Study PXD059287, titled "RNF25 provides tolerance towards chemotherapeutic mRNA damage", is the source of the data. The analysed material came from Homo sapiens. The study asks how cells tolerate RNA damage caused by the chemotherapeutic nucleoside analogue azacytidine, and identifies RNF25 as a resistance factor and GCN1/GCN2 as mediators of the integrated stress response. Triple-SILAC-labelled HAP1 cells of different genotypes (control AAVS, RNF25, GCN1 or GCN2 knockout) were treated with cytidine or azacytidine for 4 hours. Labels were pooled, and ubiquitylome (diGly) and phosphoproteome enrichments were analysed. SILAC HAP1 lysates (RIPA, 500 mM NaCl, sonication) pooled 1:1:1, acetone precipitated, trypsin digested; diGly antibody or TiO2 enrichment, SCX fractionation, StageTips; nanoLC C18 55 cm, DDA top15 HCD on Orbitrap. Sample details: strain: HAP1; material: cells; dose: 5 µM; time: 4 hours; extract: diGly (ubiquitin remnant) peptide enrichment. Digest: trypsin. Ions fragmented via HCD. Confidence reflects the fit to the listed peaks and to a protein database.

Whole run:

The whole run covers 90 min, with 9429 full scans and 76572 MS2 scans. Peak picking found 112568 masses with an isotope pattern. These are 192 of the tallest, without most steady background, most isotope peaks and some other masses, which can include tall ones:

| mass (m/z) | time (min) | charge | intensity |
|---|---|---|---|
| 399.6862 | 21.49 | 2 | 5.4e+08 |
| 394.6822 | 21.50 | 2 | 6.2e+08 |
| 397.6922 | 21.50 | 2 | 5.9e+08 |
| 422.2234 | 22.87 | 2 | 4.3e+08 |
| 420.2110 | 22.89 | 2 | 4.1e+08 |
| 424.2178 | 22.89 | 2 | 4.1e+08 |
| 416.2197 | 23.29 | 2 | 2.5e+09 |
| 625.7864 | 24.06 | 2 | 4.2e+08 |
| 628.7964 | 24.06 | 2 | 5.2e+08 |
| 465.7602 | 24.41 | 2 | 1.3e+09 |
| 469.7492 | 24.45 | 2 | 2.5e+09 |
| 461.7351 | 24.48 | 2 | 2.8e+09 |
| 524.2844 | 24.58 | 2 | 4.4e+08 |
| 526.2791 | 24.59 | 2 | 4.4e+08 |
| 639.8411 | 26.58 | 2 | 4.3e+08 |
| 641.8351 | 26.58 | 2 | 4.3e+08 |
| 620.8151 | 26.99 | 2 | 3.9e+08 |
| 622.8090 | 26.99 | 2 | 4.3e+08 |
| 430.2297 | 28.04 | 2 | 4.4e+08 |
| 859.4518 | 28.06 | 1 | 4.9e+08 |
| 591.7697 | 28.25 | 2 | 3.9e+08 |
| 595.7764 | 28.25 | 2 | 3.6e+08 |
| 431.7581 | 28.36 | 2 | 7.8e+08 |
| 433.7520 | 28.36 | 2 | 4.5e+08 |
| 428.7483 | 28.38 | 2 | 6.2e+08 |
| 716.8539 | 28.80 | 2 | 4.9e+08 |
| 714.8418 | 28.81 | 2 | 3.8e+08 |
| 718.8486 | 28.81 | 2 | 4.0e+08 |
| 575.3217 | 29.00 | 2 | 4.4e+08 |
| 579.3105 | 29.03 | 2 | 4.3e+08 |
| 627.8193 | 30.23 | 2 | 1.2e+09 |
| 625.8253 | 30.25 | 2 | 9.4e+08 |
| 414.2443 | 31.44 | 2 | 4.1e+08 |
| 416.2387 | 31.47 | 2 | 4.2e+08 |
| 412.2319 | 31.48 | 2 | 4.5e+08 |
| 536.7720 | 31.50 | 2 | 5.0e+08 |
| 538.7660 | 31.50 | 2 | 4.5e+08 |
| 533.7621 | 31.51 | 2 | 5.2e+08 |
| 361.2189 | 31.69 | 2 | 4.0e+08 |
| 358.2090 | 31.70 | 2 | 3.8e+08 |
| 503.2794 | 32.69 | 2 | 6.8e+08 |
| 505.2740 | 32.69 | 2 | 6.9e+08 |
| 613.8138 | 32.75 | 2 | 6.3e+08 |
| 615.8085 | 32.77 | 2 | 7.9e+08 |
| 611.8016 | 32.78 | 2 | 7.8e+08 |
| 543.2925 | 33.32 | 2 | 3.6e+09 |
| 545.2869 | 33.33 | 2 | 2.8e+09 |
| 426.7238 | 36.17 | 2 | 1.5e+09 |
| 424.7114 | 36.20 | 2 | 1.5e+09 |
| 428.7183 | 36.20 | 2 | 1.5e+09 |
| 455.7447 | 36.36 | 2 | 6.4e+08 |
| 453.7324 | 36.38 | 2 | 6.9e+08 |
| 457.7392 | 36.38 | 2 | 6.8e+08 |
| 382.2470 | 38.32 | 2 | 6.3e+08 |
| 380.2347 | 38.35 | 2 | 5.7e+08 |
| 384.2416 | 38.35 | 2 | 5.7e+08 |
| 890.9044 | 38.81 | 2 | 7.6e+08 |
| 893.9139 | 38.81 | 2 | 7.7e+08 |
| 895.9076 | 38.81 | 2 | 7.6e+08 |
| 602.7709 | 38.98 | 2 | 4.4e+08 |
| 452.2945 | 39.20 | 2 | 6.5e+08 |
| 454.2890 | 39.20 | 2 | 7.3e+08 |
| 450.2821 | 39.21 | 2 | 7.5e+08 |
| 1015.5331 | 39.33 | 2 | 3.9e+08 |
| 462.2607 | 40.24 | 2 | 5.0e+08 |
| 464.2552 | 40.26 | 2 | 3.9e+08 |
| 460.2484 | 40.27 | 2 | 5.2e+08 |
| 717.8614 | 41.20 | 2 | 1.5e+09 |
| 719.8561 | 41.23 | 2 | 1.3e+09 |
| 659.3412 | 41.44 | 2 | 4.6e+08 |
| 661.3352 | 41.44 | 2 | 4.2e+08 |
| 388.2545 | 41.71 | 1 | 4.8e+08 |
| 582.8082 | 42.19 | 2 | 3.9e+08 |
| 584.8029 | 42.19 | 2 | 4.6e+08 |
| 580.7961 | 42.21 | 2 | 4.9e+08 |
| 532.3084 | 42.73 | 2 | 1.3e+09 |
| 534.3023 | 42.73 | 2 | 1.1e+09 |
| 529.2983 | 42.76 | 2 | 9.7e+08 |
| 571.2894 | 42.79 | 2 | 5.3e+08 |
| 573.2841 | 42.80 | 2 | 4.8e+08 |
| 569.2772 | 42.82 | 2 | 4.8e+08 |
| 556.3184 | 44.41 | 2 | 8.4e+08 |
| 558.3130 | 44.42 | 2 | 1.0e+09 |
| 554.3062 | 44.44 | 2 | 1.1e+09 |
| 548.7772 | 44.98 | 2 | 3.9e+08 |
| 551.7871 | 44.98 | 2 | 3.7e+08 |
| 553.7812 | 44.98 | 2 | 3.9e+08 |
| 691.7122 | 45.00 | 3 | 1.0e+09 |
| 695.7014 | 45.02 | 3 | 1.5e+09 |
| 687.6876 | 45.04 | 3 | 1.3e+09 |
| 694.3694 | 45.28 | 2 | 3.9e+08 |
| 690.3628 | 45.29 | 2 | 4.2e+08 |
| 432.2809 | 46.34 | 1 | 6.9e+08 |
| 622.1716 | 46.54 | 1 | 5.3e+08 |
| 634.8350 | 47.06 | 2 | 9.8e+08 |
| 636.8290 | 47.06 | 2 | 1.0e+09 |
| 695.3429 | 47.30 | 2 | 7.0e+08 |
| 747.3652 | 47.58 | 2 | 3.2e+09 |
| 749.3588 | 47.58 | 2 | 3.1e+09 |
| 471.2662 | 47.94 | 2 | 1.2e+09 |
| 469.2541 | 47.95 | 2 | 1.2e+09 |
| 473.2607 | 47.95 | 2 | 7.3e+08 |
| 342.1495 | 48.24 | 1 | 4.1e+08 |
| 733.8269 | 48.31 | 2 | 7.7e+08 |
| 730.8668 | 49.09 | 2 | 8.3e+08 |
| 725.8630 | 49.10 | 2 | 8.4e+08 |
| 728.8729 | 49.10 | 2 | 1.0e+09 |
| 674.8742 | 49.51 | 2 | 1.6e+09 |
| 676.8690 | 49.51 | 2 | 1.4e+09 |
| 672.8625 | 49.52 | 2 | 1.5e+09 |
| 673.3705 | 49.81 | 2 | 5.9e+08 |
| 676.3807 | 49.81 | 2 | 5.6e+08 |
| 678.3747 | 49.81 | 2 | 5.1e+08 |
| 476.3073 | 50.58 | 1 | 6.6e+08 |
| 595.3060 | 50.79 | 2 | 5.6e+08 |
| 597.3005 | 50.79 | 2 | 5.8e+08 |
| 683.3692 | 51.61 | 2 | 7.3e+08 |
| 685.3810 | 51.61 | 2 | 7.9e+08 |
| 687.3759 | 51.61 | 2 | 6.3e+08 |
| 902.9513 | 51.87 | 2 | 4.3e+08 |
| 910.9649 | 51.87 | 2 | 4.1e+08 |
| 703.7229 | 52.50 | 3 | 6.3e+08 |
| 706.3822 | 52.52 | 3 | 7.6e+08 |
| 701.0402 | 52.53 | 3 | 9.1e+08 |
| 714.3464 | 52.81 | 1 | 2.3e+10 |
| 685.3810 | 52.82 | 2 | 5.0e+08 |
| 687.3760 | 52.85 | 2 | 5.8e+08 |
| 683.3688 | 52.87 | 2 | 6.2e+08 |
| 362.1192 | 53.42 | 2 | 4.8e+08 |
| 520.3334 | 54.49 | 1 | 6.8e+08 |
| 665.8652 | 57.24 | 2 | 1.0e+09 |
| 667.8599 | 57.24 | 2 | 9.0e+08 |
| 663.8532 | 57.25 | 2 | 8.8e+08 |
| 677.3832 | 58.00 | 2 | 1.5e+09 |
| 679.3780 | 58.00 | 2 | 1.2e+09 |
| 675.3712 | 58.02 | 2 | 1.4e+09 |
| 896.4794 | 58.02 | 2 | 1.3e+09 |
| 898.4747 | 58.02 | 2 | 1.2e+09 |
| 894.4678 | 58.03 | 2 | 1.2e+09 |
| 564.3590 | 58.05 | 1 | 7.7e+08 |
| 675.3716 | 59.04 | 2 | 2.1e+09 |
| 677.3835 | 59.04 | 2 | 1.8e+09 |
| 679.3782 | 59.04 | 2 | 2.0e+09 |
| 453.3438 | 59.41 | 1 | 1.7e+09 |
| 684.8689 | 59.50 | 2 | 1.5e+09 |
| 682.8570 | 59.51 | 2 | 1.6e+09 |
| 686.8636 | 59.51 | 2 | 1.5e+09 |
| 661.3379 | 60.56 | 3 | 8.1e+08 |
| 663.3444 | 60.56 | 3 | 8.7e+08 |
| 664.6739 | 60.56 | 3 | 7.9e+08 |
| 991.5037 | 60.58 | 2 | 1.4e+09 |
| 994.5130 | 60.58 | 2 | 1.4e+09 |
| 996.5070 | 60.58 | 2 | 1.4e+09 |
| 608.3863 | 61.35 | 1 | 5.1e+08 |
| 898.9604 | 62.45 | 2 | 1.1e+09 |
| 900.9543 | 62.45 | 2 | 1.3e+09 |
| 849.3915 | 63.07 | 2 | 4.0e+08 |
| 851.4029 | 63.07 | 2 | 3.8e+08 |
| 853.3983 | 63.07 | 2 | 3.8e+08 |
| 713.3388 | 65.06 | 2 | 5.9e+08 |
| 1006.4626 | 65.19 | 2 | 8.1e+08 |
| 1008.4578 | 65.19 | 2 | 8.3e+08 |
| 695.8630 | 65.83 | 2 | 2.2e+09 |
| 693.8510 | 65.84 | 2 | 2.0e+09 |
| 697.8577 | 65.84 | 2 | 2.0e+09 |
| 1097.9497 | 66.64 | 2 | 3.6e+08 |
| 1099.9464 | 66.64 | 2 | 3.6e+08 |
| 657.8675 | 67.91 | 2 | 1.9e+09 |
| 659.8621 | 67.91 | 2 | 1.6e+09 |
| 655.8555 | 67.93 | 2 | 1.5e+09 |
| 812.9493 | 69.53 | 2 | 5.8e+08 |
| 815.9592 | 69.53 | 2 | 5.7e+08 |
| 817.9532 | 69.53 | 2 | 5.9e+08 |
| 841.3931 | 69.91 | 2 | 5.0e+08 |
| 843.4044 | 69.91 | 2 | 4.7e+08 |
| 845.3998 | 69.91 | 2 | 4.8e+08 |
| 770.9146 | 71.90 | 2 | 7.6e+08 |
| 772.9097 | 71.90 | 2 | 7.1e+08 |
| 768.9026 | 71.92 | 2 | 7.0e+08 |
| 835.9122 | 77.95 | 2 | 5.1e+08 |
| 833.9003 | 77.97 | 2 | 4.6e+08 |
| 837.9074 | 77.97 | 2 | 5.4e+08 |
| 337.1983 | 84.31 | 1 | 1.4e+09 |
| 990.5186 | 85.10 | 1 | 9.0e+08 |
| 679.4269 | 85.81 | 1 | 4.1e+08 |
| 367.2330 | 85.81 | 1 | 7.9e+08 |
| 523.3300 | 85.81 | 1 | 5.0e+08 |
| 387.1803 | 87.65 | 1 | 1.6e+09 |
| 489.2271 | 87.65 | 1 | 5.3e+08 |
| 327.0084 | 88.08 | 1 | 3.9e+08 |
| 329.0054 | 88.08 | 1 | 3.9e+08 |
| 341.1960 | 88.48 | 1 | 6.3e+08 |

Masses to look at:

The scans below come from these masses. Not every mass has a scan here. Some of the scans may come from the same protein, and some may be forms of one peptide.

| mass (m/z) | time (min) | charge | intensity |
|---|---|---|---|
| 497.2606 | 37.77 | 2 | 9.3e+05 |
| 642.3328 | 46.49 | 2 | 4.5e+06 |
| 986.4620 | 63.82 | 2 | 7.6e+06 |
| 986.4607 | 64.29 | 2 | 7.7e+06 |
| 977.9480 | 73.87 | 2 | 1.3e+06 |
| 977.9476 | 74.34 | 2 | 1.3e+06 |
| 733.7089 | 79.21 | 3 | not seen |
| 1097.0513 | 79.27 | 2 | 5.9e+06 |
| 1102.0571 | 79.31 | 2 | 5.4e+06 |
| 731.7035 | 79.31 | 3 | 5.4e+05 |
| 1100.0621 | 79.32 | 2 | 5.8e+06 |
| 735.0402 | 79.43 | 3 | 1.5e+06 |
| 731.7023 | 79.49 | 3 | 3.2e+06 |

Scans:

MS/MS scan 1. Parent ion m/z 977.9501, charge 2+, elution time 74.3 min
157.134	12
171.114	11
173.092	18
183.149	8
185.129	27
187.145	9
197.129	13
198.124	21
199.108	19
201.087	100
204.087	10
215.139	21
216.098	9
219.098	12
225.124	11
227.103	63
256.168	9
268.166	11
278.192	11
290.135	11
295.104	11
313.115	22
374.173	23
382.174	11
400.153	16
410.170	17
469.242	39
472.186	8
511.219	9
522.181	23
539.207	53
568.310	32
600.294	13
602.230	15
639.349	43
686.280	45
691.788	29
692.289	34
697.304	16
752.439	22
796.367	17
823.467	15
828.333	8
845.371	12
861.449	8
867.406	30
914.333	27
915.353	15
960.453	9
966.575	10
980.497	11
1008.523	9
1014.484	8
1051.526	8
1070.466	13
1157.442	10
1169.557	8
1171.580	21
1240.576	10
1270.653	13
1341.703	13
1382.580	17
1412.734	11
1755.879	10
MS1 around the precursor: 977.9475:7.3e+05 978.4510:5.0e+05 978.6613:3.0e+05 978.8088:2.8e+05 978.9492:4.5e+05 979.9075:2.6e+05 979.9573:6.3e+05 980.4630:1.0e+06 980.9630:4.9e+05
Possible sequences: {"[-17.0265]-QSNPEFC[+125.0477]PEK[+114.0429]VALAEA": 0.90}
Source protein: Transmembrane protein 248 (TMEM248, Q9NWD8)
Assigned peaks:
157.134	12	?
171.114	11	?
173.092	18	?
183.149	8	?
185.129	27	?
187.145	9	?
197.129	13	?
198.124	21	?
199.108	19	?
201.087	100	y2-H2O
204.087	10	?
215.139	21	?
216.098	9	?
219.098	12	y2
225.124	11	?
227.103	63	?
256.168	9	internal ALA
268.166	11	?
278.192	11	?
290.135	11	y3
295.104	11	b3-H2O
313.115	22	b3
374.173	23	internal PEF
382.174	11	a4
400.153	16	?
410.170	17	b4
469.242	39	internal PEK[+114.0429]
472.186	8	?
511.219	9	?
522.181	23	b5-NH3
539.207	53	b5
568.310	32	internal PEK[+114.0429]V
600.294	13	?
602.230	15	internal PEFC[+125.0477]
639.349	43	internal PEK[+114.0429]VA
686.280	45	b6
691.788	29	b10++
692.289	34	b10++ M+1
697.304	16	?
752.439	22	?
796.367	17	?
823.467	15	?
828.333	8	?
845.371	12	?
861.449	8	?
867.406	30	?
914.333	27	b7
915.353	15	?
960.453	9	?
966.575	10	?
980.497	11	?
1008.523	9	?
1014.484	8	?
1051.526	8	?
1070.466	13	?
1157.442	10	?
1169.557	8	?
1171.580	21	?
1240.576	10	?
1270.653	13	?
1341.703	13	?
1382.580	17	b10
1412.734	11	?
1755.879	10	?

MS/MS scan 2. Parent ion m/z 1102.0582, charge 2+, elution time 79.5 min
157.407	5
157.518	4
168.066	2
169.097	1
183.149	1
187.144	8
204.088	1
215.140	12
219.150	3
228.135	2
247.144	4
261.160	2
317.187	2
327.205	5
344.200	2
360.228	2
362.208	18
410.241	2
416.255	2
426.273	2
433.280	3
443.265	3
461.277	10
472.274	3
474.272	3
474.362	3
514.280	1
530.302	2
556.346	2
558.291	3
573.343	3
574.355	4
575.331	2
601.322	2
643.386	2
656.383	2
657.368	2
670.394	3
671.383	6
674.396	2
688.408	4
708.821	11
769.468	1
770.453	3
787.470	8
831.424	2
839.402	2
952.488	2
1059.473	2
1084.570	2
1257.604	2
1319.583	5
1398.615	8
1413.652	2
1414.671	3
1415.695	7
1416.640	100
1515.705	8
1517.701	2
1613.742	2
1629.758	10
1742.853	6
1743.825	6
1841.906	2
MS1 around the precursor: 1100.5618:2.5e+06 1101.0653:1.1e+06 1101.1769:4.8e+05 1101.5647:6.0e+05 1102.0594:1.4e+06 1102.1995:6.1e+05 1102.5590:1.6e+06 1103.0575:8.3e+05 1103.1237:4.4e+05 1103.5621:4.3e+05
Possible sequences: {"TLFVLNVPPYC[+125.0477]TEESLSR[+10.0083]": 0.90}
Source protein: Ribosomal RNA-processing protein 7 homolog A (RRP7A, Q9Y3A4)
Assigned peaks:
157.407	5	?
157.518	4	?
168.066	2	?
169.097	1	?
183.149	1	?
187.144	8	a2
204.088	1	?
215.140	12	b2
219.150	3	internal FV-CO
228.135	2	internal LN
247.144	4	internal FV
261.160	2	internal LF
317.187	2	?
327.205	5	internal VLN
344.200	2	b3-H2O
360.228	2	internal LFV
362.208	18	b3
410.241	2	?
416.255	2	?
426.273	2	internal VLNV
433.280	3	a4
443.265	3	b4-H2O
461.277	10	b4
472.274	3	y4
474.272	3	internal FVLN
474.362	3	?
514.280	1	?
530.302	2	?
556.346	2	b5-H2O
558.291	3	?
573.343	3	?
574.355	4	b5
575.331	2	?
601.322	2	y5
643.386	2	?
656.383	2	?
657.368	2	?
670.394	3	b6-H2O
671.383	6	b6-NH3
674.396	2	?
688.408	4	b6
708.821	11	y11++
769.468	1	b7-H2O
770.453	3	b7-NH3
787.470	8	b7
831.424	2	y7
839.402	2	?
952.488	2	?
1059.473	2	y8
1084.570	2	?
1257.604	2	?
1319.583	5	y10
1398.615	8	y11-H2O
1413.652	2	?
1414.671	3	?
1415.695	7	?
1416.640	100	y11
1515.705	8	y12
1517.701	2	?
1613.742	2	?
1629.758	10	y13
1742.853	6	y14
1743.825	6	?
1841.906	2	y15

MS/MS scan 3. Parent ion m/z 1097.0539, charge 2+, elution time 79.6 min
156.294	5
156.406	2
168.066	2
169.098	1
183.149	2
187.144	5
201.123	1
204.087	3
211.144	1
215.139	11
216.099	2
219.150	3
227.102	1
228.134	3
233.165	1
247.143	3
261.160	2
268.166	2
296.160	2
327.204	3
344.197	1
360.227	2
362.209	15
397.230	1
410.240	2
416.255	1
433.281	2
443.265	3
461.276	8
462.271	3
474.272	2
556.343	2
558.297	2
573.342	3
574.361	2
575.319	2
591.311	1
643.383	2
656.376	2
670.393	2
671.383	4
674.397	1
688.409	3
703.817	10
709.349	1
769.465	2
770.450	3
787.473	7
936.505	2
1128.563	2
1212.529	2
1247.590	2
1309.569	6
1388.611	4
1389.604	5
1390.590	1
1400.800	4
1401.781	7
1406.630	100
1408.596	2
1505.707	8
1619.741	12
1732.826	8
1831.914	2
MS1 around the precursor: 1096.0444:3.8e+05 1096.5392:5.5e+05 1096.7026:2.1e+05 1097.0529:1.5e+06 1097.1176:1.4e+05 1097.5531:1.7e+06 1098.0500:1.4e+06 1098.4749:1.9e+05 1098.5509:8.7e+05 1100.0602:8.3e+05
Relative to scan 2, the neutral mass is about 10.01 Da lighter. The peaks in common include that scan's b2, b3, b4, b5, b6 and b7. Moved by the same mass, divided by the ion's charge: that scan's y4 to 462.271, y5 to 591.311, y10 to 1309.569, y11 to 1406.630, y11++ to 703.817.
Possible sequences: {"TLFVLNVPPYC[+125.0477]TEESLSR": 0.90}
Source protein: Ribosomal RNA-processing protein 7 homolog A (RRP7A, Q9Y3A4)
Assigned peaks:
156.294	5	?
156.406	2	?
168.066	2	?
169.098	1	?
183.149	2	?
187.144	5	a2
201.123	1	internal SL
204.087	3	?
211.144	1	?
215.139	11	b2
216.099	2	?
219.150	3	internal FV-CO
227.102	1	?
228.134	3	internal LN
233.165	1	internal LF-CO
247.143	3	internal FV
261.160	2	internal LF
268.166	2	?
296.160	2	?
327.204	3	internal VLN
344.197	1	b3-H2O
360.227	2	internal LFV
362.209	15	b3
397.230	1	?
410.240	2	?
416.255	1	?
433.281	2	a4
443.265	3	b4-H2O
461.276	8	b4
462.271	3	y4
474.272	2	internal FVLN
556.343	2	?
558.297	2	?
573.342	3	?
574.361	2	b5
575.319	2	?
591.311	1	y5
643.383	2	?
656.376	2	?
670.393	2	b6-H2O
671.383	4	b6-NH3
674.397	1	?
688.409	3	b6
703.817	10	y11++
709.349	1	?
769.465	2	b7-H2O
770.450	3	b7-NH3
787.473	7	b7
936.505	2	?
1128.563	2	?
1212.529	2	y9
1247.590	2	?
1309.569	6	y10
1388.611	4	y11-H2O
1389.604	5	y11-NH3
1390.590	1	?
1400.800	4	?
1401.781	7	?
1406.630	100	y11
1408.596	2	?
1505.707	8	y12
1619.741	12	y13
1732.826	8	y14
1831.914	2	y15

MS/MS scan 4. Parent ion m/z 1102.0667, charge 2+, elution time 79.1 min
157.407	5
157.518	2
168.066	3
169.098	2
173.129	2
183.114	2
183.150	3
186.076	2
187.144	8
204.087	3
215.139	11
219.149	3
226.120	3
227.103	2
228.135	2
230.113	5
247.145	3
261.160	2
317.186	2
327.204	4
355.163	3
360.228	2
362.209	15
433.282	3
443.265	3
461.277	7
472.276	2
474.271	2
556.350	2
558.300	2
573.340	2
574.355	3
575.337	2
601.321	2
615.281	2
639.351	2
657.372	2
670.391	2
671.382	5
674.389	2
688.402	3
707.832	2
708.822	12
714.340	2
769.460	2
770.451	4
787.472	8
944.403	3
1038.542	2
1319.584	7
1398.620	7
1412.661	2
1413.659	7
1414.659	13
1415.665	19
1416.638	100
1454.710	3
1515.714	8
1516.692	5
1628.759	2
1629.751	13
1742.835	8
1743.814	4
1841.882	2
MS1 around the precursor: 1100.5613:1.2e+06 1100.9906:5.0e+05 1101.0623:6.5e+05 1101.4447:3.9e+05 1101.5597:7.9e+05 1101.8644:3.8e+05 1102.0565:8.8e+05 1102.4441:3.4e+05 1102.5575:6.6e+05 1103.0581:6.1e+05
Same precursor as scan 2 and at about the same time. Recurring here: that scan's y4, y5, y10, y11, y11++, y12, y13 and y14.
Possible sequences: {"TLFVLNVPPYC[+125.0477]TEESLSR[+10.0083]": 0.90}
Source protein: Ribosomal RNA-processing protein 7 homolog A (RRP7A, Q9Y3A4)
Assigned peaks:
157.407	5	?
157.518	2	?
168.066	3	?
169.098	2	?
173.129	2	?
183.114	2	?
183.150	3	?
186.076	2	?
187.144	8	a2
204.087	3	?
215.139	11	b2
219.149	3	internal FV-CO
226.120	3	?
227.103	2	?
228.135	2	internal LN
230.113	5	?
247.145	3	internal FV
261.160	2	internal LF
317.186	2	?
327.204	4	internal VLN
355.163	3	?
360.228	2	internal LFV
362.209	15	b3
433.282	3	a4
443.265	3	b4-H2O
461.277	7	b4
472.276	2	y4
474.271	2	internal FVLN
556.350	2	b5-H2O
558.300	2	?
573.340	2	?
574.355	3	?
575.337	2	?
601.321	2	y5
615.281	2	?
639.351	2	?
657.372	2	?
670.391	2	b6-H2O
671.382	5	b6-NH3
674.389	2	?
688.402	3	b6
707.832	2	?
708.822	12	y11++
714.340	2	?
769.460	2	b7-H2O
770.451	4	b7-NH3
787.472	8	b7
944.403	3	?
1038.542	2	?
1319.584	7	y10
1398.620	7	y11-H2O
1412.661	2	?
1413.659	7	?
1414.659	13	?
1415.665	19	?
1416.638	100	y11
1454.710	3	?
1515.714	8	y12
1516.692	5	?
1628.759	2	?
1629.751	13	y13
1742.835	8	y14
1743.814	4	?
1841.882	2	?

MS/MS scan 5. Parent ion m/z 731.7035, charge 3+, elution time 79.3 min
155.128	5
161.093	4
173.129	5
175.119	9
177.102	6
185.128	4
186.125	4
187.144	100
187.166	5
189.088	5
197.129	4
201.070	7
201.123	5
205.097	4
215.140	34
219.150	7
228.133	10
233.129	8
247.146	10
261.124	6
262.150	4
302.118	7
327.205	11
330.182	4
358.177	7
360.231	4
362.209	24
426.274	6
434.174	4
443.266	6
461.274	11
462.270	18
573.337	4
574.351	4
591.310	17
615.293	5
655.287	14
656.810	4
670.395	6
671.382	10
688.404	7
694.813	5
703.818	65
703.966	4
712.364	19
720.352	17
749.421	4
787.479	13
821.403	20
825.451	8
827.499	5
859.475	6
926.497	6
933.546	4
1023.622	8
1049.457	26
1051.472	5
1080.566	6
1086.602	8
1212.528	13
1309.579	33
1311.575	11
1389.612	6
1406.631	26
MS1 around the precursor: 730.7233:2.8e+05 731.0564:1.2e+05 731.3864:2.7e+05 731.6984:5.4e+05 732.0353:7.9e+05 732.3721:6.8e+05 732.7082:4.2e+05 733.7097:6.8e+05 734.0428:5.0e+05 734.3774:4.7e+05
The same neutral mass as scan 3, in a different charge state and at about the same time. Recurring here: scan 3's b6, b7, y4, y5, y9, y10, y11 and y11++.
Possible sequences: {"TLFVLNVPPYC[+125.0477]TEESLSR": 0.90}
Source protein: Ribosomal RNA-processing protein 7 homolog A (RRP7A, Q9Y3A4)
Assigned peaks:
155.128	5	?
161.093	4	?
173.129	5	internal SL-CO
175.119	9	y1
177.102	6	?
185.128	4	?
186.125	4	?
187.144	100	a2
187.166	5	?
189.088	5	?
197.129	4	b2-H2O
201.070	7	?
201.123	5	internal SL
205.097	4	?
215.140	34	b2
219.150	7	internal FV-CO
228.133	10	internal LN
233.129	8	internal PY-CO
247.146	10	internal FV
261.124	6	internal PY
262.150	4	y2
302.118	7	?
327.205	11	internal VLN
330.182	4	?
358.177	7	internal PPY
360.231	4	internal LFV
362.209	24	b3
426.274	6	internal VLNV
434.174	4	?
443.266	6	b4-H2O
461.274	11	b4
462.270	18	y4
573.337	4	?
574.351	4	b5
591.310	17	y5
615.293	5	?
655.287	14	y10++
656.810	4	?
670.395	6	b6-H2O
671.382	10	b6-NH3
688.404	7	b6
694.813	5	y11-H2O++
703.818	65	y11++
703.966	4	?
712.364	19	?
720.352	17	y6
749.421	4	?
787.479	13	b7
821.403	20	y7
825.451	8	?
827.499	5	?
859.475	6	?
926.497	6	?
933.546	4	?
1023.622	8	?
1049.457	26	y8
1051.472	5	?
1080.566	6	?
1086.602	8	?
1212.528	13	y9
1309.579	33	y10
1311.575	11	?
1389.612	6	y11-NH3
1406.631	26	y11

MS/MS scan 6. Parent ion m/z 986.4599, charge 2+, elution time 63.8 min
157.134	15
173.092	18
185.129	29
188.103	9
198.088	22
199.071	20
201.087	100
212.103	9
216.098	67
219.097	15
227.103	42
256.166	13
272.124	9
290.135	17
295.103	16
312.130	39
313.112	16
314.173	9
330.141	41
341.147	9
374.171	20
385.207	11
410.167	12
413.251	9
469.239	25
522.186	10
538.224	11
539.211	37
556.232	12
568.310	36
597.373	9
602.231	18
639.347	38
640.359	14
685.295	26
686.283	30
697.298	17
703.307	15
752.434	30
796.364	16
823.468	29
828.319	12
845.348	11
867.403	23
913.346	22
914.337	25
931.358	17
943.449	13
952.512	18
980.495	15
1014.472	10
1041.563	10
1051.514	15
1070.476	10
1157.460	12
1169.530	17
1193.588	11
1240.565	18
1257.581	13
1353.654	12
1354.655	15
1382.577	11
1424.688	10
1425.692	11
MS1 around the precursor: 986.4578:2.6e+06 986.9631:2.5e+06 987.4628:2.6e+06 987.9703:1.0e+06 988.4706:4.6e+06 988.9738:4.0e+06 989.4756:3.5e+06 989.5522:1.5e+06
Against scan 1, the neutral mass is about 17.02 Da heavier. Shared peaks include that scan's y2 and y3. Shifted by that mass: that scan's b3 to 330.141, b5 to 556.232, b6 to 703.307, b7 to 931.358.
Possible sequences: {"QSNPEFC[+125.0477]PEK[+114.0429]VALAEA": 0.90}
Source protein: Transmembrane protein 248 (TMEM248, Q9NWD8)
Assigned peaks:
157.134	15	internal AL-CO
173.092	18	?
185.129	29	internal AL
188.103	9	a2
198.088	22	b2-H2O
199.071	20	b2-NH3
201.087	100	y2-H2O
212.103	9	internal NP
216.098	67	b2
219.097	15	y2
227.103	42	internal PE
256.166	13	internal ALA
272.124	9	y3-H2O
290.135	17	y3
295.103	16	?
312.130	39	b3-H2O
313.112	16	b3-NH3
314.173	9	internal LAE
330.141	41	b3
341.147	9	internal NPE
374.171	20	internal PEF
385.207	11	y4-H2O
410.167	12	b4-NH3
413.251	9	internal K[+114.0429]VA
469.239	25	internal PEK[+114.0429]
522.186	10	?
538.224	11	b5-H2O
539.211	37	b5-NH3
556.232	12	b5
568.310	36	internal PEK[+114.0429]V
597.373	9	?
602.231	18	internal PEFC[+125.0477]
639.347	38	internal PEK[+114.0429]VA
640.359	14	?
685.295	26	b6-H2O
686.283	30	b6-NH3
697.298	17	internal C[+125.0477]PEK[+114.0429]
703.307	15	b6
752.434	30	internal PEK[+114.0429]VAL
796.364	16	?
823.468	29	?
828.319	12	internal PEFC[+125.0477]PE
845.348	11	?
867.403	23	?
913.346	22	b7-H2O
914.337	25	b7-NH3
931.358	17	b7
943.449	13	?
952.512	18	?
980.495	15	?
1014.472	10	?
1041.563	10	y9
1051.514	15	?
1070.476	10	?
1157.460	12	b9
1169.530	17	?
1193.588	11	?
1240.565	18	?
1257.581	13	?
1353.654	12	?
1354.655	15	?
1382.577	11	b10-NH3
1424.688	10	?
1425.692	11	?

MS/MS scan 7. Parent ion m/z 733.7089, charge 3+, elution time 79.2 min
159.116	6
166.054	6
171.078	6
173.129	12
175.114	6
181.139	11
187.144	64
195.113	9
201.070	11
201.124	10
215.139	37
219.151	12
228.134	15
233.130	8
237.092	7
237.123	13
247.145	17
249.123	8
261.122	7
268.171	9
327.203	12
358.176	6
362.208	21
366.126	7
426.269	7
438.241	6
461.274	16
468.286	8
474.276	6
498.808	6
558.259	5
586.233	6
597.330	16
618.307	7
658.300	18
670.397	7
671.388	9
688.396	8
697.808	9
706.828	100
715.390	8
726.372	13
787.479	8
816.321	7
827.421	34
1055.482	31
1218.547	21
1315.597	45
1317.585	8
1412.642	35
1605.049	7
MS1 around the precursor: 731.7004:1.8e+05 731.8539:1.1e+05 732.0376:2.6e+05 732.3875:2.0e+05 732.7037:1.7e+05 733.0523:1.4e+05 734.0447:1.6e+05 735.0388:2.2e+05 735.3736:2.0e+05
Relative to scan 3, the neutral mass is about 6.01 Da heavier. Recurring here: that scan's b2, b3, b4, b6 and b7. Moved by the same mass: scan 3's y4 to 468.286, y5 to 597.330, y9 to 1218.547, y10 to 1315.597, y11 to 1412.642.
Possible sequences: {"TLFVLNVPPYC[+125.0477]TEESLSR[+6.0201]": 0.90}
Source protein: Ribosomal RNA-processing protein 7 homolog A (RRP7A, Q9Y3A4)
Assigned peaks:
159.116	6	?
166.054	6	?
171.078	6	?
173.129	12	internal SL-CO
175.114	6	?
181.139	11	y1
187.144	64	a2
195.113	9	internal PP
201.070	11	?
201.124	10	internal SL
215.139	37	b2
219.151	12	internal FV-CO
228.134	15	internal LN
233.130	8	internal PY-CO
237.092	7	?
237.123	13	?
247.145	17	internal FV
249.123	8	?
261.122	7	internal PY
268.171	9	y2
327.203	12	internal VLN
358.176	6	internal PPY
362.208	21	b3
366.126	7	?
426.269	7	internal VLNV
438.241	6	?
461.274	16	b4
468.286	8	y4
474.276	6	?
498.808	6	?
558.259	5	?
586.233	6	internal PPYC[+125.0477]
597.330	16	y5
618.307	7	?
658.300	18	y10++
670.397	7	b6-H2O
671.388	9	?
688.396	8	b6
697.808	9	?
706.828	100	y11++
715.390	8	?
726.372	13	y6
787.479	8	b7
816.321	7	internal PPYC[+125.0477]TE
827.421	34	y7
1055.482	31	y8
1218.547	21	y9
1315.597	45	y10
1317.585	8	?
1412.642	35	y11
1605.049	7	?

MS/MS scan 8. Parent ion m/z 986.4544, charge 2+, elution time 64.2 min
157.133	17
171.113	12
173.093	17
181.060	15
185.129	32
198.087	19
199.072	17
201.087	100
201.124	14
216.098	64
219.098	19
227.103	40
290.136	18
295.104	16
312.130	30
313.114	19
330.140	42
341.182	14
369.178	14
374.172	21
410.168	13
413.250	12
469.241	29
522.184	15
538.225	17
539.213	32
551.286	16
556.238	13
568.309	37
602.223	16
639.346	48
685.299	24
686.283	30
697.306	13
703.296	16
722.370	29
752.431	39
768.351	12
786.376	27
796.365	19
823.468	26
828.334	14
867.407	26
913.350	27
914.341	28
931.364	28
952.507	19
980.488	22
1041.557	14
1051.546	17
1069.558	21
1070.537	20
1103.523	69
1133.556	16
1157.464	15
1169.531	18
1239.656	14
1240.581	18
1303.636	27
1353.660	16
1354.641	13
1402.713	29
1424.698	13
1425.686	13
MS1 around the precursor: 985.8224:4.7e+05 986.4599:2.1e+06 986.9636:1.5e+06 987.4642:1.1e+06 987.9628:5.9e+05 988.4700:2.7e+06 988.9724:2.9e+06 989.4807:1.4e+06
Same precursor as scan 6 and at about the same time. The peaks in common include scan 6's b3, b5, b6, b7, b9, y2, y3 and y9.
Possible sequences: {"QSNPEFC[+125.0477]PEK[+114.0429]VALAEA": 0.90}
Source protein: Transmembrane protein 248 (TMEM248, Q9NWD8)
Assigned peaks:
157.133	17	?
171.113	12	?
173.093	17	?
181.060	15	?
185.129	32	?
198.087	19	b2-H2O
199.072	17	b2-NH3
201.087	100	y2-H2O
201.124	14	?
216.098	64	b2
219.098	19	y2
227.103	40	?
290.136	18	y3
295.104	16	?
312.130	30	b3-H2O
313.114	19	b3-NH3
330.140	42	b3
341.182	14	?
369.178	14	?
374.172	21	internal PEF
410.168	13	b4-NH3
413.250	12	internal K[+114.0429]VA
469.241	29	internal PEK[+114.0429]
522.184	15	?
538.225	17	b5-H2O
539.213	32	b5-NH3
551.286	16	?
556.238	13	b5
568.309	37	internal PEK[+114.0429]V
602.223	16	?
639.346	48	internal PEK[+114.0429]VA
685.299	24	b6-H2O
686.283	30	b6-NH3
697.306	13	?
703.296	16	b6
722.370	29	?
752.431	39	internal PEK[+114.0429]VAL
768.351	12	?
786.376	27	?
796.365	19	?
823.468	26	?
828.334	14	?
867.407	26	?
913.350	27	b7-H2O
914.341	28	b7-NH3
931.364	28	b7
952.507	19	?
980.488	22	?
1041.557	14	y9
1051.546	17	?
1069.558	21	?
1070.537	20	?
1103.523	69	?
1133.556	16	?
1157.464	15	b9
1169.531	18	?
1239.656	14	?
1240.581	18	?
1303.636	27	?
1353.660	16	?
1354.641	13	?
1402.713	29	?
1424.698	13	?
1425.686	13	?

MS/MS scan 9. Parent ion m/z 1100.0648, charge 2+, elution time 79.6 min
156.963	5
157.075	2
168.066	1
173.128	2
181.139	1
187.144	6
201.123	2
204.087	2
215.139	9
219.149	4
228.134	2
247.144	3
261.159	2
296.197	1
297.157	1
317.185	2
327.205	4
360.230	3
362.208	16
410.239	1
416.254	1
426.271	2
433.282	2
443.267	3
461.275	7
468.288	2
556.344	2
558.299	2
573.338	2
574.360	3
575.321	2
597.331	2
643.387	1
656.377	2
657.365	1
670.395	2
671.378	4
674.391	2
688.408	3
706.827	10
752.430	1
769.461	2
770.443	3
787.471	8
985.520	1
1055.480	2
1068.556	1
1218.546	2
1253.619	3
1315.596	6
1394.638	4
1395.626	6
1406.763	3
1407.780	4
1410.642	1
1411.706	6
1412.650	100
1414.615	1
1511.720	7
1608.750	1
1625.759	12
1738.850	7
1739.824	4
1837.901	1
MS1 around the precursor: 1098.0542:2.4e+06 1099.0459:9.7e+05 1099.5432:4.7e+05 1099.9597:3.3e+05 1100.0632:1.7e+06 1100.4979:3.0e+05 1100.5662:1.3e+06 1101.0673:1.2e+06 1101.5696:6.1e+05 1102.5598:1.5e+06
Same neutral mass as scan 7, in a different charge state and at about the same time. Recurring here: that scan's y1, y4, y5, y8, y9, y10, y11 and y11++.
Possible sequences: {"TLFVLNVPPYC[+125.0477]TEESLSR[+6.0201]": 0.90}
Source protein: Ribosomal RNA-processing protein 7 homolog A (RRP7A, Q9Y3A4)
Assigned peaks:
156.963	5	?
157.075	2	?
168.066	1	?
173.128	2	internal SL-CO
181.139	1	y1
187.144	6	a2
201.123	2	internal SL
204.087	2	?
215.139	9	b2
219.149	4	internal FV-CO
228.134	2	internal LN
247.144	3	internal FV
261.159	2	internal LF
296.197	1	?
297.157	1	?
317.185	2	?
327.205	4	internal VLN
360.230	3	internal LFV
362.208	16	b3
410.239	1	?
416.254	1	?
426.271	2	internal VLNV
433.282	2	a4
443.267	3	b4-H2O
461.275	7	b4
468.288	2	y4
556.344	2	?
558.299	2	?
573.338	2	?
574.360	3	b5
575.321	2	?
597.331	2	y5
643.387	1	?
656.377	2	?
657.365	1	?
670.395	2	b6-H2O
671.378	4	b6-NH3
674.391	2	?
688.408	3	b6
706.827	10	y11++
752.430	1	?
769.461	2	b7-H2O
770.443	3	b7-NH3
787.471	8	b7
985.520	1	?
1055.480	2	y8
1068.556	1	?
1218.546	2	y9
1253.619	3	?
1315.596	6	y10
1394.638	4	y11-H2O
1395.626	6	y11-NH3
1406.763	3	?
1407.780	4	?
1410.642	1	?
1411.706	6	?
1412.650	100	y11
1414.615	1	?
1511.720	7	y12
1608.750	1	?
1625.759	12	y13
1738.850	7	y14
1739.824	4	?
1837.901	1	y15

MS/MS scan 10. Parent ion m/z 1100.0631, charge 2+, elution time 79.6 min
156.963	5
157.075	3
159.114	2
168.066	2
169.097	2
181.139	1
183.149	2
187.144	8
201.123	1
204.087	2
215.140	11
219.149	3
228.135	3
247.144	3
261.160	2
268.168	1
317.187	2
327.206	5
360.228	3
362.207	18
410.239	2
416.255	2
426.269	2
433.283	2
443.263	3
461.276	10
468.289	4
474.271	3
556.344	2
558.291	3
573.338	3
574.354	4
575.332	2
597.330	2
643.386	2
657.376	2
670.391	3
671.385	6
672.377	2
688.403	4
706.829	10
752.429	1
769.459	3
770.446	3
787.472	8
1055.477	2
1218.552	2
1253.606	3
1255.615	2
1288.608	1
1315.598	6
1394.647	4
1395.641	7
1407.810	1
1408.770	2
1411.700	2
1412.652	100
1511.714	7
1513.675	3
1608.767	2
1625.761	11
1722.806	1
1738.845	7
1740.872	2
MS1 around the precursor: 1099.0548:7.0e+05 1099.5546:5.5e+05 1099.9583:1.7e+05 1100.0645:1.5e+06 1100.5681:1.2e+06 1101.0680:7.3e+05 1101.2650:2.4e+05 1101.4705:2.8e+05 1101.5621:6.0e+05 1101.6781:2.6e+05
The same precursor as scan 9 and at about the same time. Shared peaks include that scan's y8, y9, y10, y11, y11++, y12, y13 and y14.
Possible sequences: {"TLFVLNVPPYC[+125.0477]TEESLSR[+6.0201]": 0.90}
Source protein: Ribosomal RNA-processing protein 7 homolog A (RRP7A, Q9Y3A4)
Assigned peaks:
156.963	5	?
157.075	3	?
159.114	2	?
168.066	2	?
169.097	2	?
181.139	1	y1
183.149	2	?
187.144	8	a2
201.123	1	internal SL
204.087	2	?
215.140	11	b2
219.149	3	internal FV-CO
228.135	3	internal LN
247.144	3	internal FV
261.160	2	internal LF
268.168	1	y2
317.187	2	?
327.206	5	internal VLN
360.228	3	internal LFV
362.207	18	b3
410.239	2	?
416.255	2	?
426.269	2	internal VLNV
433.283	2	a4
443.263	3	b4-H2O
461.276	10	b4
468.289	4	y4
474.271	3	internal FVLN
556.344	2	b5-H2O
558.291	3	?
573.338	3	?
574.354	4	b5
575.332	2	?
597.330	2	y5
643.386	2	?
657.376	2	?
670.391	3	b6-H2O
671.385	6	b6-NH3
672.377	2	?
688.403	4	b6
706.829	10	y11++
752.429	1	?
769.459	3	b7-H2O
770.446	3	b7-NH3
787.472	8	b7
1055.477	2	y8
1218.552	2	y9
1253.606	3	?
1255.615	2	?
1288.608	1	?
1315.598	6	y10
1394.647	4	y11-H2O
1395.641	7	y11-H2O M+1
1407.810	1	?
1408.770	2	?
1411.700	2	?
1412.652	100	y11
1511.714	7	y12
1513.675	3	?
1608.767	2	?
1625.761	11	y13
1722.806	1	?
1738.845	7	y14
1740.872	2	?

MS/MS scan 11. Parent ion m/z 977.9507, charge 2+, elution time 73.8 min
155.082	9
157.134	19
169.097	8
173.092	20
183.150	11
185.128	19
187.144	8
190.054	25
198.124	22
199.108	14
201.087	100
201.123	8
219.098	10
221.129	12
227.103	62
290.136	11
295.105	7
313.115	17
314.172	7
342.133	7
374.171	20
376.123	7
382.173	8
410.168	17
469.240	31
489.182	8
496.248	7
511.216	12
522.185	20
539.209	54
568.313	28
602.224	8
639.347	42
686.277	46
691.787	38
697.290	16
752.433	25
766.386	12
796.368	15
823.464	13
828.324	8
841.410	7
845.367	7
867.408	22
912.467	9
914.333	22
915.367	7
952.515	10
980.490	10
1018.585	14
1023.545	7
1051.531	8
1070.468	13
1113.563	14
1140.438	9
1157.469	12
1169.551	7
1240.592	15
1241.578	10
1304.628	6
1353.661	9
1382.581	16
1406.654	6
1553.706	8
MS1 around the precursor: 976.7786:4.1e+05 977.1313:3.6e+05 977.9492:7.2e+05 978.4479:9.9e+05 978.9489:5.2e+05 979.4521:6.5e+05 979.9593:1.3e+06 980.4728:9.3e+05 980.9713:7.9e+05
Same precursor as scan 1 and at about the same time. Recurring here: that scan's b4, b5, b6, b7, b10, b10++, y2 and y3.
Possible sequences: {"[-17.0265]-QSNPEFC[+125.0477]PEK[+114.0429]VALAEA": 0.90}
Source protein: Transmembrane protein 248 (TMEM248, Q9NWD8)
Assigned peaks:
155.082	9	?
157.134	19	?
169.097	8	?
173.092	20	?
183.150	11	?
185.128	19	?
187.144	8	?
190.054	25	?
198.124	22	?
199.108	14	?
201.087	100	y2-H2O
201.123	8	?
219.098	10	y2
221.129	12	?
227.103	62	?
290.136	11	y3
295.105	7	b3-H2O
313.115	17	b3
314.172	7	internal LAE
342.133	7	?
374.171	20	internal PEF
376.123	7	?
382.173	8	a4
410.168	17	b4
469.240	31	internal PEK[+114.0429]
489.182	8	?
496.248	7	?
511.216	12	a5
522.185	20	b5-NH3
539.209	54	b5
568.313	28	internal PEK[+114.0429]V
602.224	8	internal PEFC[+125.0477]
639.347	42	internal PEK[+114.0429]VA
686.277	46	b6
691.787	38	b10++
697.290	16	?
752.433	25	internal PEK[+114.0429]VAL
766.386	12	?
796.368	15	?
823.464	13	?
828.324	8	internal PEFC[+125.0477]PE
841.410	7	?
845.367	7	?
867.408	22	?
912.467	9	?
914.333	22	b7
915.367	7	?
952.515	10	?
980.490	10	?
1018.585	14	?
1023.545	7	y9-H2O
1051.531	8	?
1070.468	13	?
1113.563	14	?
1140.438	9	b9
1157.469	12	?
1169.551	7	?
1240.592	15	?
1241.578	10	?
1304.628	6	?
1353.661	9	?
1382.581	16	b10
1406.654	6	?
1553.706	8	?

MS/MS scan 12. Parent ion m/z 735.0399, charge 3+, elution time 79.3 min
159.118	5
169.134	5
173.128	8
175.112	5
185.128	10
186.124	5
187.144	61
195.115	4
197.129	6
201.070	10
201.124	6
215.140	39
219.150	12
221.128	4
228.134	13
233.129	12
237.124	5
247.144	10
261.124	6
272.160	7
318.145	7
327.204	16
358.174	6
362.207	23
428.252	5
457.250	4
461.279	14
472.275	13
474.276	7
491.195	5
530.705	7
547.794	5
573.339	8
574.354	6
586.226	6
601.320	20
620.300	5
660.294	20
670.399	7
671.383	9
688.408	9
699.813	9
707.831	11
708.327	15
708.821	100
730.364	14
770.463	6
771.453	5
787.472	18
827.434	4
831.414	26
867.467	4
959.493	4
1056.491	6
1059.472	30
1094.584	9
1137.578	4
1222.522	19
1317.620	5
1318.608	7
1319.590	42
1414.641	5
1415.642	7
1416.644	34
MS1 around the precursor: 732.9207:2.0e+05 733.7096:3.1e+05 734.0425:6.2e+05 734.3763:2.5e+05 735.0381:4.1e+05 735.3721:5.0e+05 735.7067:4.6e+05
Same neutral mass as scan 2, in a different charge state and at about the same time. The peaks in common include scan 2's b7, y4, y5, y7, y8, y10, y11 and y11++.
Possible sequences: {"TLFVLNVPPYC[+125.0477]TEESLSR[+10.0083]": 0.90}
Source protein: Ribosomal RNA-processing protein 7 homolog A (RRP7A, Q9Y3A4)
Assigned peaks:
159.118	5	?
169.134	5	?
173.128	8	internal SL-CO
175.112	5	?
185.128	10	y1
186.124	5	?
187.144	61	a2
195.115	4	internal PP
197.129	6	b2-H2O
201.070	10	?
201.124	6	internal SL
215.140	39	b2
219.150	12	internal FV-CO
221.128	4	?
228.134	13	internal LN
233.129	12	internal PY-CO
237.124	5	?
247.144	10	internal FV
261.124	6	internal PY
272.160	7	y2
318.145	7	?
327.204	16	internal VLN
358.174	6	?
362.207	23	b3
428.252	5	?
457.250	4	?
461.279	14	b4
472.275	13	y4
474.276	7	internal FVLN
491.195	5	?
530.705	7	?
547.794	5	?
573.339	8	?
574.354	6	b5
586.226	6	?
601.320	20	y5
620.300	5	?
660.294	20	y10++
670.399	7	b6-H2O
671.383	9	b6-NH3
688.408	9	b6
699.813	9	y11-H2O++
707.831	11	?
708.327	15	?
708.821	100	y11++
730.364	14	y6
770.463	6	?
771.453	5	?
787.472	18	b7
827.434	4	?
831.414	26	y7
867.467	4	?
959.493	4	?
1056.491	6	?
1059.472	30	y8
1094.584	9	?
1137.578	4	?
1222.522	19	y9
1317.620	5	?
1318.608	7	?
1319.590	42	y10
1414.641	5	?
1415.642	7	?
1416.644	34	y11

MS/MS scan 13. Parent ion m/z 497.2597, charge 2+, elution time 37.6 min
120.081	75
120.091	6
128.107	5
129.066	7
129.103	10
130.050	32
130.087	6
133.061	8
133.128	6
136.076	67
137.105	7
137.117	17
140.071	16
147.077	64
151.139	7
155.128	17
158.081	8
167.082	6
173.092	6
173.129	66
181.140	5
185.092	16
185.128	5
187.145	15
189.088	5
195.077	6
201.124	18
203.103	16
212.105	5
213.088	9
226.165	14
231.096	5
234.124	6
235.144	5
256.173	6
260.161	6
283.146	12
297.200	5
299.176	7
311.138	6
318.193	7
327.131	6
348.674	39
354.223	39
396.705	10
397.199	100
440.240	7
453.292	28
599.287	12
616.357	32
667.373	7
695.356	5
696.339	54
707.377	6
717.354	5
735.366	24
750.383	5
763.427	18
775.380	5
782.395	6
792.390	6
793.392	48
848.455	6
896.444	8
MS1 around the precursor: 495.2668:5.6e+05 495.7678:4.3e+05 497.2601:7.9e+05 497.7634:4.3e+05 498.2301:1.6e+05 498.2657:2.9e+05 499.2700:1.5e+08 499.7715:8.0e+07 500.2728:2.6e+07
Possible sequences: {"ETFYVGAAK[Label:13C(6)15N(2)]": 0.99}
Source protein: Fas apoptotic inhibitory molecule 1 (FAIM, Q9NVQ4)
Assigned peaks:
120.081	75	F immonium
120.091	6	?
128.107	5	?
129.066	7	?
129.103	10	?
130.050	32	?
130.087	6	?
133.061	8	?
133.128	6	?
136.076	67	Y immonium
137.105	7	?
137.117	17	y1-H2O
140.071	16	?
147.077	64	?
151.139	7	?
155.128	17	y1
158.081	8	?
167.082	6	?
173.092	6	?
173.129	66	?
181.140	5	?
185.092	16	?
185.128	5	?
187.145	15	?
189.088	5	?
195.077	6	?
201.124	18	?
203.103	16	a2
212.105	5	?
213.088	9	b2-H2O
226.165	14	y2
231.096	5	b2
234.124	6	?
235.144	5	?
256.173	6	?
260.161	6	?
283.146	12	?
297.200	5	y3
299.176	7	?
311.138	6	?
318.193	7	?
327.131	6	?
348.674	39	?
354.223	39	y4
396.705	10	?
397.199	100	?
440.240	7	?
453.292	28	y5
599.287	12	?
616.357	32	y6
667.373	7	?
695.356	5	?
696.339	54	?
707.377	6	?
717.354	5	?
735.366	24	?
750.383	5	?
763.427	18	y7
775.380	5	?
782.395	6	?
792.390	6	?
793.392	48	?
848.455	6	?
896.444	8	?

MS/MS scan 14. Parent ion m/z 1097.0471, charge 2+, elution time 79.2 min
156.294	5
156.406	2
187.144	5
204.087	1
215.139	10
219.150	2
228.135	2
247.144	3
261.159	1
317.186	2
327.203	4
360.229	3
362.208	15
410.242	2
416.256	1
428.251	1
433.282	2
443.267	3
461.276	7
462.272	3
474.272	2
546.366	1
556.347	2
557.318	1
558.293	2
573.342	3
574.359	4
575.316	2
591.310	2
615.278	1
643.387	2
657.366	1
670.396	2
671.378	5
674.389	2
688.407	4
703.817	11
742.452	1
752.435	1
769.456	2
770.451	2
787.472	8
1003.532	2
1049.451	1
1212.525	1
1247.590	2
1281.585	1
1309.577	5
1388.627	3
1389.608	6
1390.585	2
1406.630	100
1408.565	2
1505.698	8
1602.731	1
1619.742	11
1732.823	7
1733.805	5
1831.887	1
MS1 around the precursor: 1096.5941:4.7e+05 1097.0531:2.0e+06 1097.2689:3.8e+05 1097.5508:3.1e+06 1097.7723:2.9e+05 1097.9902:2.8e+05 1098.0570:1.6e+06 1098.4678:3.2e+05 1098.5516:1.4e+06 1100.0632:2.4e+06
The same neutral mass as scan 5, at another charge and at about the same time. Recurring here: scan 5's b7, y4, y5, y8, y9, y10, y11 and y11++.
Possible sequences: {"TLFVLNVPPYC[+125.0477]TEESLSR": 0.90}
Source protein: Ribosomal RNA-processing protein 7 homolog A (RRP7A, Q9Y3A4)
Assigned peaks:
156.294	5	?
156.406	2	?
187.144	5	a2
204.087	1	?
215.139	10	b2
219.150	2	internal FV-CO
228.135	2	internal LN
247.144	3	internal FV
261.159	1	internal LF
317.186	2	?
327.203	4	internal VLN
360.229	3	internal LFV
362.208	15	b3
410.242	2	?
416.256	1	?
428.251	1	?
433.282	2	a4
443.267	3	b4-H2O
461.276	7	b4
462.272	3	y4
474.272	2	internal FVLN
546.366	1	a5
556.347	2	b5-H2O
557.318	1	?
558.293	2	?
573.342	3	?
574.359	4	b5
575.316	2	?
591.310	2	y5
615.278	1	?
643.387	2	?
657.366	1	?
670.396	2	b6-H2O
671.378	5	b6-NH3
674.389	2	?
688.407	4	b6
703.817	11	y11++
742.452	1	?
752.435	1	?
769.456	2	b7-H2O
770.451	2	b7-NH3
787.472	8	b7
1003.532	2	?
1049.451	1	y8
1212.525	1	y9
1247.590	2	?
1281.585	1	?
1309.577	5	y10
1388.627	3	y11-H2O
1389.608	6	y11-NH3
1390.585	2	?
1406.630	100	y11
1408.565	2	?
1505.698	8	y12
1602.731	1	?
1619.742	11	y13
1732.823	7	y14
1733.805	5	?
1831.887	1	y15

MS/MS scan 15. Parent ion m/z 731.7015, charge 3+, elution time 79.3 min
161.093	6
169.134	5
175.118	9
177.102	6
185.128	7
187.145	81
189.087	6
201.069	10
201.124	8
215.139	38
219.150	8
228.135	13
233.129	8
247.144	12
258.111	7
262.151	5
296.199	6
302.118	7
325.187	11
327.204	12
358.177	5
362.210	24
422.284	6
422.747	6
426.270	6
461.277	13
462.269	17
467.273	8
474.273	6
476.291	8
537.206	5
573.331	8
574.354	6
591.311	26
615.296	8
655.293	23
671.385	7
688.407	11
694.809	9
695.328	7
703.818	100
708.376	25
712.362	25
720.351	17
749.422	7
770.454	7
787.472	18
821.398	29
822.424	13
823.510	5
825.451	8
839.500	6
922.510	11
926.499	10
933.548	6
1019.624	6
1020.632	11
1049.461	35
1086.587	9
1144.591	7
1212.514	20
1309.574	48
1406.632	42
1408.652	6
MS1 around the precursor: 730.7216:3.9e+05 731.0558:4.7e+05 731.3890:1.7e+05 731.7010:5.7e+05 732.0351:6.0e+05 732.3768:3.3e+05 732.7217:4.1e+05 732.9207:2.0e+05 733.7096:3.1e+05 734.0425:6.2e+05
Same neutral mass as scan 14, at another charge and at about the same time. The peaks in common include that scan's b7, y4, y5, y8, y9, y10, y11 and y11++.
Possible sequences: {"TLFVLNVPPYC[+125.0477]TEESLSR": 0.90}
Source protein: Ribosomal RNA-processing protein 7 homolog A (RRP7A, Q9Y3A4)
Assigned peaks:
161.093	6	?
169.134	5	?
175.118	9	y1
177.102	6	?
185.128	7	?
187.145	81	a2
189.087	6	?
201.069	10	?
201.124	8	internal SL
215.139	38	b2
219.150	8	internal FV-CO
228.135	13	internal LN
233.129	8	?
247.144	12	internal FV
258.111	7	?
262.151	5	y2
296.199	6	?
302.118	7	?
325.187	11	?
327.204	12	internal VLN
358.177	5	internal PPY
362.210	24	b3
422.284	6	?
422.747	6	?
426.270	6	internal VLNV
461.277	13	b4
462.269	17	y4
467.273	8	?
474.273	6	internal FVLN
476.291	8	?
537.206	5	?
573.331	8	?
574.354	6	b5
591.311	26	y5
615.296	8	?
655.293	23	y10++
671.385	7	b6-NH3
688.407	11	b6
694.809	9	y11-H2O++
695.328	7	?
703.818	100	y11++
708.376	25	?
712.362	25	?
720.351	17	y6
749.422	7	?
770.454	7	b7-NH3
787.472	18	b7
821.398	29	y7
822.424	13	?
823.510	5	?
825.451	8	?
839.500	6	?
922.510	11	?
926.499	10	?
933.548	6	?
1019.624	6	?
1020.632	11	?
1049.461	35	y8
1086.587	9	?
1144.591	7	?
1212.514	20	y9
1309.574	48	y10
1406.632	42	y11
1408.652	6	?

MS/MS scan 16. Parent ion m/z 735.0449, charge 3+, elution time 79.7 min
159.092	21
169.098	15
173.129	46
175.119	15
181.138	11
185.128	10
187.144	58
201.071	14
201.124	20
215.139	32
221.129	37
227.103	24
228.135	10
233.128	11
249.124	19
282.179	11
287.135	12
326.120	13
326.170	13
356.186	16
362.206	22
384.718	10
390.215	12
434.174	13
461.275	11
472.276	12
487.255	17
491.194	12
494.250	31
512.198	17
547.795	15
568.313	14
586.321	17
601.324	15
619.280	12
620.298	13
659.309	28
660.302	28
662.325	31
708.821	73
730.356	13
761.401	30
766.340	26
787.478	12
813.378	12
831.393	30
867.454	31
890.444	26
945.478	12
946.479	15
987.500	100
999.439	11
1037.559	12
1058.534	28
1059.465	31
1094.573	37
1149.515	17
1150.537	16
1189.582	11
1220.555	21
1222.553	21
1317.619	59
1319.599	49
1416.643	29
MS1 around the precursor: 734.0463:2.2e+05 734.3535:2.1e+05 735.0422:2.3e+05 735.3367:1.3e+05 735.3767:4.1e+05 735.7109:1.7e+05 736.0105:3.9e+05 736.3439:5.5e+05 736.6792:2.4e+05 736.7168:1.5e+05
The same neutral mass as scan 4, in a different charge state. The peaks in common include that scan's b3, b4, b7, y4, y5, y10, y11 and y11++.
Possible sequences: {"TLFVLNVPPYC[+125.0477]TEESLSR[+10.0083]": 0.90}
Source protein: Ribosomal RNA-processing protein 7 homolog A (RRP7A, Q9Y3A4)
Assigned peaks:
159.092	21	?
169.098	15	?
173.129	46	?
175.119	15	?
181.138	11	?
185.128	10	y1
187.144	58	a2
201.071	14	?
201.124	20	?
215.139	32	b2
221.129	37	?
227.103	24	?
228.135	10	?
233.128	11	?
249.124	19	?
282.179	11	?
287.135	12	?
326.120	13	?
326.170	13	?
356.186	16	?
362.206	22	b3
384.718	10	?
390.215	12	?
434.174	13	?
461.275	11	b4
472.276	12	y4
487.255	17	?
491.194	12	?
494.250	31	?
512.198	17	?
547.795	15	?
568.313	14	?
586.321	17	?
601.324	15	y5
619.280	12	?
620.298	13	?
659.309	28	?
660.302	28	y10++
662.325	31	?
708.821	73	y11++
730.356	13	y6
761.401	30	?
766.340	26	?
787.478	12	b7
813.378	12	?
831.393	30	y7
867.454	31	?
890.444	26	?
945.478	12	?
946.479	15	?
987.500	100	?
999.439	11	?
1037.559	12	?
1058.534	28	?
1059.465	31	y8
1094.573	37	?
1149.515	17	?
1150.537	16	?
1189.582	11	?
1220.555	21	?
1222.553	21	?
1317.619	59	?
1319.599	49	y10
1416.643	29	y11

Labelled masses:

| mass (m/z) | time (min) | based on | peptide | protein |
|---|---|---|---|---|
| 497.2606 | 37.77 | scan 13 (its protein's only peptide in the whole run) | ETFYVGAAK[Label:13C(6)15N(2)] | FAIM (rests on one peptide) |
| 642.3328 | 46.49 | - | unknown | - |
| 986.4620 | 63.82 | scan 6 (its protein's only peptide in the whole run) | QSNPEFC[+125.0477]PEK[+114.0429]VALAEA | TMEM248 (rests on one peptide) |
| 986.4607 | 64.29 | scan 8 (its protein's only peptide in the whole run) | QSNPEFC[+125.0477]PEK[+114.0429]VALAEA | TMEM248 (rests on one peptide) |
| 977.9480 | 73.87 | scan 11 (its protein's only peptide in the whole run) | [-17.0265]-QSNPEFC[+125.0477]PEK[+114.0429]VALAEA | TMEM248 (rests on one peptide) |
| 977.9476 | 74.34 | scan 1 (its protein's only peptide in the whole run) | [-17.0265]-QSNPEFC[+125.0477]PEK[+114.0429]VALAEA | TMEM248 (rests on one peptide) |
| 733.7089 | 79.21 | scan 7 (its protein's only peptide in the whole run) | TLFVLNVPPYC[+125.0477]TEESLSR[+6.0201] | RRP7A (rests on one peptide) |
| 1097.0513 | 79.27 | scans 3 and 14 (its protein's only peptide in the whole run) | TLFVLNVPPYC[+125.0477]TEESLSR | RRP7A (rests on one peptide) |
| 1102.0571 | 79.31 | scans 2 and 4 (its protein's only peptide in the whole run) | TLFVLNVPPYC[+125.0477]TEESLSR[+10.0083] | RRP7A (rests on one peptide) |
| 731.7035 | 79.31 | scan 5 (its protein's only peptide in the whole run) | TLFVLNVPPYC[+125.0477]TEESLSR | RRP7A (rests on one peptide) |
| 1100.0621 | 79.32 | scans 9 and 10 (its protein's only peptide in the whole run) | TLFVLNVPPYC[+125.0477]TEESLSR[+6.0201] | RRP7A (rests on one peptide) |
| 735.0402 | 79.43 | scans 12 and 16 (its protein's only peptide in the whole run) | TLFVLNVPPYC[+125.0477]TEESLSR[+10.0083] | RRP7A (rests on one peptide) |
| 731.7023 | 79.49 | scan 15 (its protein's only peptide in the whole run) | TLFVLNVPPYC[+125.0477]TEESLSR | RRP7A (rests on one peptide) |